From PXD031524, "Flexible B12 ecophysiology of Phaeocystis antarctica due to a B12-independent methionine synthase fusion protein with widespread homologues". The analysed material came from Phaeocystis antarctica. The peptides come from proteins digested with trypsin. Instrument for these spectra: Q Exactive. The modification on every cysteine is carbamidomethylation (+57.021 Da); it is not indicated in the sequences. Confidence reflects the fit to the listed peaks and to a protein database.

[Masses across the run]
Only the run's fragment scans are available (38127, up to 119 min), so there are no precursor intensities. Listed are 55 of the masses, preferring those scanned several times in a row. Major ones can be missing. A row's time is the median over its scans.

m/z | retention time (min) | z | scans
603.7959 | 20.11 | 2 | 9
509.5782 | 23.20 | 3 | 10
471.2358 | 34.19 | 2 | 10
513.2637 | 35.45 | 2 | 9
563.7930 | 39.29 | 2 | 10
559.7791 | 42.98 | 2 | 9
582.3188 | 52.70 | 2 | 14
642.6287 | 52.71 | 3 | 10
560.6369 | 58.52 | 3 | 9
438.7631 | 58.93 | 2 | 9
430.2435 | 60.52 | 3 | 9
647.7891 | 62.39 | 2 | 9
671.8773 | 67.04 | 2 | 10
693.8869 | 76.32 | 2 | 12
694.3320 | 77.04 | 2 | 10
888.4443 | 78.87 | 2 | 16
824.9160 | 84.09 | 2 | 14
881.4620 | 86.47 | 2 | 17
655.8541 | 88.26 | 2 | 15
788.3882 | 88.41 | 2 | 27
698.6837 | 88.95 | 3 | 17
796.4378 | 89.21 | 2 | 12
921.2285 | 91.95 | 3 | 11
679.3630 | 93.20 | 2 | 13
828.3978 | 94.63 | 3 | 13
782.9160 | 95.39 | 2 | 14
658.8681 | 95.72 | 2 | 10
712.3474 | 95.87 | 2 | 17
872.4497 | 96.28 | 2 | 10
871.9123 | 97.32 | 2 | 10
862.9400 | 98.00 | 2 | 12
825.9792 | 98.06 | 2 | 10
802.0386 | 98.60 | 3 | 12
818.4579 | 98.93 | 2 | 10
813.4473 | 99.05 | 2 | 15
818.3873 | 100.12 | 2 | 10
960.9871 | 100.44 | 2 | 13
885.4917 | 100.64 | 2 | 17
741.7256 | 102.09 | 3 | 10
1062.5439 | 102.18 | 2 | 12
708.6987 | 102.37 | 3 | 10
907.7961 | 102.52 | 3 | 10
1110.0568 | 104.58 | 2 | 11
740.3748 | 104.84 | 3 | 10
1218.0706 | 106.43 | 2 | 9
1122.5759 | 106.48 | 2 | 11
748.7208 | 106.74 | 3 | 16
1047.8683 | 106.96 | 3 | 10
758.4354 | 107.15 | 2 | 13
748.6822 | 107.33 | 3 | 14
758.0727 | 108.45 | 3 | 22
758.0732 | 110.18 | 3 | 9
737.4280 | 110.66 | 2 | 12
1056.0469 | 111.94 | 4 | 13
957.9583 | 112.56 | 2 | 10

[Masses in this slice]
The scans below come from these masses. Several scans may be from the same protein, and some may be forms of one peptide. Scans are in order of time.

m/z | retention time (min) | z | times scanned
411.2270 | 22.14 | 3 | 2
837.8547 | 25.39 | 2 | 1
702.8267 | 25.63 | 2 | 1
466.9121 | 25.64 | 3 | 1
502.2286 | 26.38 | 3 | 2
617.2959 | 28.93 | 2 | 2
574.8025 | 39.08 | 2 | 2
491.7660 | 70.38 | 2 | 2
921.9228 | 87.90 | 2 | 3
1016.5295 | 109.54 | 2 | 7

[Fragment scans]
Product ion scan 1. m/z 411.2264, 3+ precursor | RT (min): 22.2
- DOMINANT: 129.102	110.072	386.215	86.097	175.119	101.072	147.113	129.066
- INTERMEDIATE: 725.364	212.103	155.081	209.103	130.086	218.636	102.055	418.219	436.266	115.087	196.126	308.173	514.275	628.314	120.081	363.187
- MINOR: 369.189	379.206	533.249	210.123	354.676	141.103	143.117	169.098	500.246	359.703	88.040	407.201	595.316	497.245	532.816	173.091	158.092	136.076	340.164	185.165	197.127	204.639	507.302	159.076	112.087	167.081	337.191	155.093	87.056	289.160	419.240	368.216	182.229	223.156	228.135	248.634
Interpreted peaks:
175.12: y1 +R
289.16: y2 +N
386.22: y3 +P
514.28: y4 +Q
628.31: y5 +N
725.36: y6 +P
363.19: y6^2
436.27: b4
218.64: b4^2
507.30: b5 +A
359.70: b7^2 +PN
158.09: y1-17
369.19: y3-17
497.25: y4-17
354.68: y6-17^2
169.10: b2-17
141.10: b3-18^2
419.24: b4-17
210.12: b4-17^2
209.10: internal-HA
212.10: internal-PN
308.17: internal-GLH
340.16: internal-PNQ
379.21: internal-GLHA
86.10: imm L/I
87.06: imm N
101.07: imm Q
110.07: imm H
112.09: imm R-17
Peptide call: KGLHAPNQPNR, near certain, 99%
Protein: Uncharacterized protein (PANT1444_LOCUS1369, A0A7S0HCE2)

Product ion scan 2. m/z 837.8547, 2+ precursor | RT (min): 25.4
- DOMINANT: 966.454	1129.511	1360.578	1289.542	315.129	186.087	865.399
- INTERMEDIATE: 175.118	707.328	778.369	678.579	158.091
Interpreted peaks:
175.12: y1 +R
707.33: y7
778.37: y8 +A
865.40: y9 +S
966.45: y10 +T
1129.51: y11 +Y
1289.54: y12 +C
1360.58: y13 +A
186.09: b2 +NA
315.13: b3 +E
158.09: a2
Peptide call: NAEACYTSAGSSSVDR, near certain, 99%
Protein: Uncharacterized protein (PANT1444_LOCUS10818, A0A7S0EMN8)

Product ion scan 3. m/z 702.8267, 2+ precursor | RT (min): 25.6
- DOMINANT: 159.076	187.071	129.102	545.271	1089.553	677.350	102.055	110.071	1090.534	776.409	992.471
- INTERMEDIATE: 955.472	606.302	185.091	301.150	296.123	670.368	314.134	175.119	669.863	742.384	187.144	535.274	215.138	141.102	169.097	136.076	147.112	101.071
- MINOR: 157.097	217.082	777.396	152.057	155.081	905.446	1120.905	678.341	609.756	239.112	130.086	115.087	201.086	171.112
Interpreted peaks:
147.11: y1 +K
535.27: y5
606.30: y6 +A
677.35: y7 +A
776.41: y8 +V
905.45: y9 +E
992.47: y10 +S
1089.55: y11 +P
545.27: y11^2
187.07: b2 +DA
129.10: y1-18
130.09: y1-17
159.08: a2
157.10: internal-PS-28
171.11: internal-VA
185.09: internal-PS
201.09: internal-AE
217.08: internal-SE
296.12: internal-EPS-18
314.13: internal-EPS
102.06: imm E
Peptide call: DAEPSEVAASTAEK, near certain, 99%
Protein: Chromo domain-containing protein (PANT1444_LOCUS17202, A0A7S0HW18)

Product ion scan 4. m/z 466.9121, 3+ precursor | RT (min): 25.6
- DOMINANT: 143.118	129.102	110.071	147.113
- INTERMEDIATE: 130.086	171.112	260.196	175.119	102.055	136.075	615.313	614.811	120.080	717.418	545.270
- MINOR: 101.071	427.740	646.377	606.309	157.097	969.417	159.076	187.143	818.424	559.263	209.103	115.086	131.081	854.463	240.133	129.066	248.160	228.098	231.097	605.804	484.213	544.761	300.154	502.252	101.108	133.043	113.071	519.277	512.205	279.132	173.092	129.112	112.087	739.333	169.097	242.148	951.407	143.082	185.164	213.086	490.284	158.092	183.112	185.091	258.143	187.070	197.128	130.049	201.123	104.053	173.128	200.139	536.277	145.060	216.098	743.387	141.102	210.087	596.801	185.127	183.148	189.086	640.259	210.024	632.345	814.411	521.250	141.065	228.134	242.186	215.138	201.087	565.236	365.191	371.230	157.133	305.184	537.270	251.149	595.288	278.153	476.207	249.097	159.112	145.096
Interpreted peaks:
147.11: y1 +K
260.20: y2 +L
490.28: y4 +TE
646.38: y6 +GV
717.42: y7 +A
854.46: y8 +H
427.74: y8^2
614.81: y12^2
171.11: b2 +AV
228.13: b3 +G
129.10: y1-18
130.09: y1-17
242.19: y2-18
371.23: y3-18
605.80: y12-18^2
143.12: a2
200.14: a3
101.07: internal-AG-28
129.07: internal-AG
131.08: internal-GT-28
141.07: internal-GT-18
157.10: internal-VG
159.08: internal-GT
173.13: internal-VT-28
183.11: internal-VT-18
189.09: internal-TS
201.12: internal-VT
209.10: internal-HA
213.09: internal-TE-18
231.10: internal-TE
240.13: internal-VGT-18
258.14: internal-VGT
365.19: internal-HAGV
101.11: imm K
102.06: imm E
110.07: imm H
615.31: y12^2 iso1
Peptide call: AVGTSEHAGVTELK, near certain, 99%
Protein: Uncharacterized protein (PANT1444_LOCUS10818, A0A7S0EMN8)

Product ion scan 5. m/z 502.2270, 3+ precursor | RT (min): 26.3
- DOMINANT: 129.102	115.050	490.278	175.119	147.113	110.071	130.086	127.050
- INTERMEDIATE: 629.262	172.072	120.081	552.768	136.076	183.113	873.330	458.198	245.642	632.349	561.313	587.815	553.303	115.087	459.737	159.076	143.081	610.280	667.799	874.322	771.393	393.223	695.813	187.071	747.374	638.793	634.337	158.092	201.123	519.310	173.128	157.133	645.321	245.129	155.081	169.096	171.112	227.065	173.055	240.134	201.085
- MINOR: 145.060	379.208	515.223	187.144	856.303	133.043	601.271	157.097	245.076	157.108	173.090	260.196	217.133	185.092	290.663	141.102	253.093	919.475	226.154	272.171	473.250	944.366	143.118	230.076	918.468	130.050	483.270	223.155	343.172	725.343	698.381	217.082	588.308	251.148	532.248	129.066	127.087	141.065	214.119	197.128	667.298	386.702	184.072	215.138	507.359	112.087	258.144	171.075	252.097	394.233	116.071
Interpreted peaks:
175.12: y1 +R
393.22: y3 +FA
490.28: y4 +P
245.64: y4^2
561.31: y5 +A
632.35: y6 +A
747.37: y7 +D
343.17: b3 +RGE
458.20: b4 +D
515.22: b5 +G
629.26: b6 +N
873.33: b8 +ED
944.37: b9 +A
157.11: y1-18
158.09: y1-17
473.25: y4-17
856.30: b8-17
601.27: a6
240.13: internal-AAP
112.09: imm R-17
120.08: imm F
Peptide call: RGEDGNEDAAPFAR, very likely, 90%
Protein: Uncharacterized protein (PANT1444_LOCUS1369, A0A7S0HCE2)

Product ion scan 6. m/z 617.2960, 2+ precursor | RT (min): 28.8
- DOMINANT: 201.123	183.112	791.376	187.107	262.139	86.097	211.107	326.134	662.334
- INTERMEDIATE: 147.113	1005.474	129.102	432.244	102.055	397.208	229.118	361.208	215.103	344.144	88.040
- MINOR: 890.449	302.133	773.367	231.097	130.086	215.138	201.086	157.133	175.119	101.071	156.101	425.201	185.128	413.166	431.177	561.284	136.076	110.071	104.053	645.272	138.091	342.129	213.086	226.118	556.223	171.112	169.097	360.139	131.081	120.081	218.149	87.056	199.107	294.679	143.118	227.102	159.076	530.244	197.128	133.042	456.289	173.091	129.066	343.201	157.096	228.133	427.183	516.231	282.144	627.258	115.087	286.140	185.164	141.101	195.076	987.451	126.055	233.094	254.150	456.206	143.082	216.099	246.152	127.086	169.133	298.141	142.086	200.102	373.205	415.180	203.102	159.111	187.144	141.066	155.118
Interpreted peaks:
147.11: y1 +K
262.14: y2 +D
361.21: y3 +V
432.24: y4 +A
561.28: y5 +E
662.33: y6 +T
791.38: y7 +E
890.45: y8 +V
1005.47: y9 +D
229.12: b2 +EV
344.14: b3 +D
129.10: y1-18
130.09: y1-17
773.37: y7-18
211.11: b2-18
326.13: b3-18
425.20: b4-18
102.06: a1
201.12: a2
143.12: internal-AV-28
171.11: internal-AV
173.09: internal-EA-28
187.11: internal-VD-28
201.09: internal-EA
203.10: internal-ET-28
213.09: internal-ET-18
215.10: internal-VD
231.10: internal-ET
286.14: internal-AVD
302.13: internal-TEA
342.13: internal-ETE-18
360.14: internal-ETE
415.18: internal-EAVD
431.18: internal-ETEA
88.04: imm D
Peptide call: EVDVETEAVDK, near certain, 99%
Protein: Uncharacterized protein (PANT1444_LOCUS1369, A0A7S0HCE2)

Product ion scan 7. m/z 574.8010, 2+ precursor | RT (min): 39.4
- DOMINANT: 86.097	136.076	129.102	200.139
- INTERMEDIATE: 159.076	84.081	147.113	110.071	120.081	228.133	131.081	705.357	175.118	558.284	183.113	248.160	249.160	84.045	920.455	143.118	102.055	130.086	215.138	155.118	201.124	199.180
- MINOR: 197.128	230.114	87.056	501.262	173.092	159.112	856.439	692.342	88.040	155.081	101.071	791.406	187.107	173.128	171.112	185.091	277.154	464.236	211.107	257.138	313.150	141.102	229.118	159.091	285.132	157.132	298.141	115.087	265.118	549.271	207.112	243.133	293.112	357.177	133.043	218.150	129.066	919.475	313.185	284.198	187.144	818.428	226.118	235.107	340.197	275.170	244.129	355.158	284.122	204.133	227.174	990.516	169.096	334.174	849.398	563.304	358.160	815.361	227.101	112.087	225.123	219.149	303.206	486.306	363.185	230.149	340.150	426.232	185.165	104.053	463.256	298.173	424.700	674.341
Interpreted peaks:
147.11: y1 +K
275.17: y2 +Q
501.26: y4 +PE
558.28: y5 +G
705.36: y6 +F
818.43: y7 +L
919.48: y8 +T
990.52: y9 +A
159.08: b2 +SA
230.11: b3 +A
129.10: y1-18
130.09: y1-17
313.15: b4-18
426.23: b5-18
131.08: a2
226.12: internal-AAT-18
244.13: internal-AAT
284.12: internal-GPE
355.16: internal-PEQ
84.05: imm E-18
84.08: imm K-17
86.10: imm L/I
101.07: imm Q
102.06: imm E
120.08: imm F
Peptide call: SAATLFGPEQK, near certain, 99%
Protein: Ribosome assembly protein 3 (PANT1444_LOCUS16776, A0A7S0F3A5)

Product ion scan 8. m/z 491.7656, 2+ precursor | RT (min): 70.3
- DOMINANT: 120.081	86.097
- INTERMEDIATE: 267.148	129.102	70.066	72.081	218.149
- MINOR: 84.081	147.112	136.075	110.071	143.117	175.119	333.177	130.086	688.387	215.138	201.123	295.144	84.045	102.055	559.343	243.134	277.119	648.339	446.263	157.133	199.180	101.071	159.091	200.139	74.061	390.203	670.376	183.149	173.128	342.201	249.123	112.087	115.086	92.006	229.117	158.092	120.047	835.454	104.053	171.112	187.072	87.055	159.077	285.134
Interpreted peaks:
147.11: y1 +K
218.15: y2 +A
333.18: y3 +D
446.26: y4 +I
559.34: y5 +L
688.39: y6 +E
835.45: y7 +F
295.14: b2 +FF
129.10: y1-18
130.09: y1-17
200.14: y2-18
201.12: y2-17
670.38: y6-18
267.15: a2
159.08: internal-DA-28
187.07: internal-DA
215.14: internal-EL-28
229.12: internal-ID
243.13: internal-EL
249.12: internal-FE-28
277.12: internal-FE
342.20: internal-LID
390.20: internal-FEL
84.05: imm E-18
84.08: imm K-17
86.10: imm L/I
102.06: imm E
120.08: imm F
Peptide call: FFELIDAK, near certain, 99%
Protein: Peptidyl-prolyl cis-trans isomerase (PANT1444_LOCUS13566, A0A7S0EV15)

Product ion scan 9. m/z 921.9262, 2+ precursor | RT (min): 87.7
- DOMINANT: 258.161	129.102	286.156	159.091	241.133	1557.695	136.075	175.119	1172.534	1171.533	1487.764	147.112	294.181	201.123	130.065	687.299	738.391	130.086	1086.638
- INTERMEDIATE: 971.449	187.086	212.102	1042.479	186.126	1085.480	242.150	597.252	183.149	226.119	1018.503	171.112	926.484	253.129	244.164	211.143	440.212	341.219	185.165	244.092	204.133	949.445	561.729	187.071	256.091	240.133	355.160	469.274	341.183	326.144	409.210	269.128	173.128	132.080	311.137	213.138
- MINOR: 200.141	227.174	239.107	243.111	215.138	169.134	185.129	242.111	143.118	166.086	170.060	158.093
Interpreted peaks:
147.11: y1 +K
294.18: y2 +F
409.21: y3 +D
687.30: y5 +YD
971.45: y8 +GNL
1042.48: y9 +A
1171.53: y10 +E
1557.70: y14
286.16: b2 +WV
129.10: y1-18
130.09: y1-17
258.16: a2
243.11: internal-AGN
136.08: imm Y
159.09: imm W
1172.53: y10 iso1
Peptide call: WVADSIEAGNLYDDFK, very likely, 90%
Protein: Ribosome assembly protein 3 (PANT1444_LOCUS16776, A0A7S0F3A5)

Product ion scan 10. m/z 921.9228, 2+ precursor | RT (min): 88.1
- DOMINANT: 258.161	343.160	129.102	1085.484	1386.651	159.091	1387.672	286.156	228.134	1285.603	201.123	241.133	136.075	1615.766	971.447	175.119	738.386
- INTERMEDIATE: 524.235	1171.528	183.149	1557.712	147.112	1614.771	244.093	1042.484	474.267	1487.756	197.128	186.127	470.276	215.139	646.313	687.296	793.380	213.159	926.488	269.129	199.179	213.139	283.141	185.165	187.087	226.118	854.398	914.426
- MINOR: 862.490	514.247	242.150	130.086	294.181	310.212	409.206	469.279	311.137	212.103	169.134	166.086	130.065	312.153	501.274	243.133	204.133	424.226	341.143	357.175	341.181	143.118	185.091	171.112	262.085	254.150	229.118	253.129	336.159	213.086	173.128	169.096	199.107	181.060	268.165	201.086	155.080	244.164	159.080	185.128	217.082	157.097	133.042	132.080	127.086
Same precursor as scan 9 and at about the same time. Shared peaks include scan 9's y1, y2, y3, y5, y8, y9, y10 and y14.
Interpreted peaks:
147.11: y1 +K
294.18: y2 +F
409.21: y3 +D
524.24: y4 +D
687.30: y5 +Y
914.43: y7 +NL
971.45: y8 +G
1042.48: y9 +A
1171.53: y10 +E
1557.71: y14
286.16: b2 +WV
129.10: y1-18
130.09: y1-17
854.40: b8-18
258.16: a2
136.08: imm Y
159.09: imm W
Peptide call: WVADSIEAGNLYDDFK, very likely, 90%
Protein: Ribosome assembly protein 3 (PANT1444_LOCUS16776, A0A7S0F3A5)

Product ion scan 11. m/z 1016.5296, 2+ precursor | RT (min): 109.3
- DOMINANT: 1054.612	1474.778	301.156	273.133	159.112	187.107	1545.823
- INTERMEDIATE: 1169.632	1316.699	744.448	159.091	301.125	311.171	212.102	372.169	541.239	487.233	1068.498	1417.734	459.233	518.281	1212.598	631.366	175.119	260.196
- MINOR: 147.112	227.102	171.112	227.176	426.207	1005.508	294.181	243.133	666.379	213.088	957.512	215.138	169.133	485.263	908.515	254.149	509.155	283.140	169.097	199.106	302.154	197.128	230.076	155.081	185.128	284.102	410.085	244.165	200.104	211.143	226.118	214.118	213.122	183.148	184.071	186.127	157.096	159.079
Interpreted peaks:
147.11: y1 +K
260.20: y2 +L
518.28: y4 +EE
631.37: y5 +L
744.45: y6 +L
1054.61: y9 +PNV
1169.63: y10 +D
1316.70: y11 +F
1474.78: y13 +GT
1545.82: y14 +A
187.11: b2 +SV
487.23: b4 +NW
169.10: b2-18
283.14: b3-18
541.24: b5-17
159.11: a2
459.23: a4
212.10: internal-PN
213.09: internal-DP
214.12: internal-VN
215.14: internal-LE-28
227.18: internal-LL
243.13: internal-LE
311.17: internal-PNV
485.26: internal-LLEE
666.38: internal-PNVLLE
159.09: imm W
Peptide call: SVNWAGTFDPNVLLEELK, very likely, 90%
Protein: Uncharacterized protein (PANT1444_LOCUS1369, A0A7S0HCE2)

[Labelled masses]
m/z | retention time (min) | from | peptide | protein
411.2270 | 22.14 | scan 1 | KGLHAPNQPNR | Uncharacterized protein (A0A7S0HCE2)
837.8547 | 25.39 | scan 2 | NAEACYTSAGSSSVDR | Uncharacterized protein (A0A7S0EMN8)
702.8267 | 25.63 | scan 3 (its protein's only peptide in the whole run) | DAEPSEVAASTAEK | Chromo domain-containing protein (A0A7S0HW18) (rests on one peptide)
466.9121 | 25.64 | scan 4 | AVGTSEHAGVTELK | Uncharacterized protein (A0A7S0EMN8)
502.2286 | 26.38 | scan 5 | RGEDGNEDAAPFAR | Uncharacterized protein (A0A7S0HCE2)
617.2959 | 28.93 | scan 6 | EVDVETEAVDK | Uncharacterized protein (A0A7S0HCE2)
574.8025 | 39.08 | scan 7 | SAATLFGPEQK | Ribosome assembly protein 3 (A0A7S0F3A5)
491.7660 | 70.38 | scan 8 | FFELIDAK | Peptidyl-prolyl cis-trans isomerase (A0A7S0EV15)
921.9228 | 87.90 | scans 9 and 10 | WVADSIEAGNLYDDFK | Ribosome assembly protein 3 (A0A7S0F3A5)
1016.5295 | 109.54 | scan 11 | SVNWAGTFDPNVLLEELK | Uncharacterized protein (A0A7S0HCE2)

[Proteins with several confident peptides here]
- Scans 1, 5, 6 and 11: 4 peptides of Uncharacterized protein (PANT1444_LOCUS1369, A0A7S0HCE2). These scans cover residues 67-84, 126-139, 382-392 and 482-492 of its 806 residues.
- Scans 2 and 4: 2 peptides of Uncharacterized protein (PANT1444_LOCUS10818, A0A7S0EMN8). These scans cover residues 38-53 and 87-100 of its 278 residues.
- Scans 7, 9 and 10: 2 peptides of Ribosome assembly protein 3 (PANT1444_LOCUS16776, A0A7S0F3A5). These scans cover residues 71-86 and 156-166 of its 302 residues.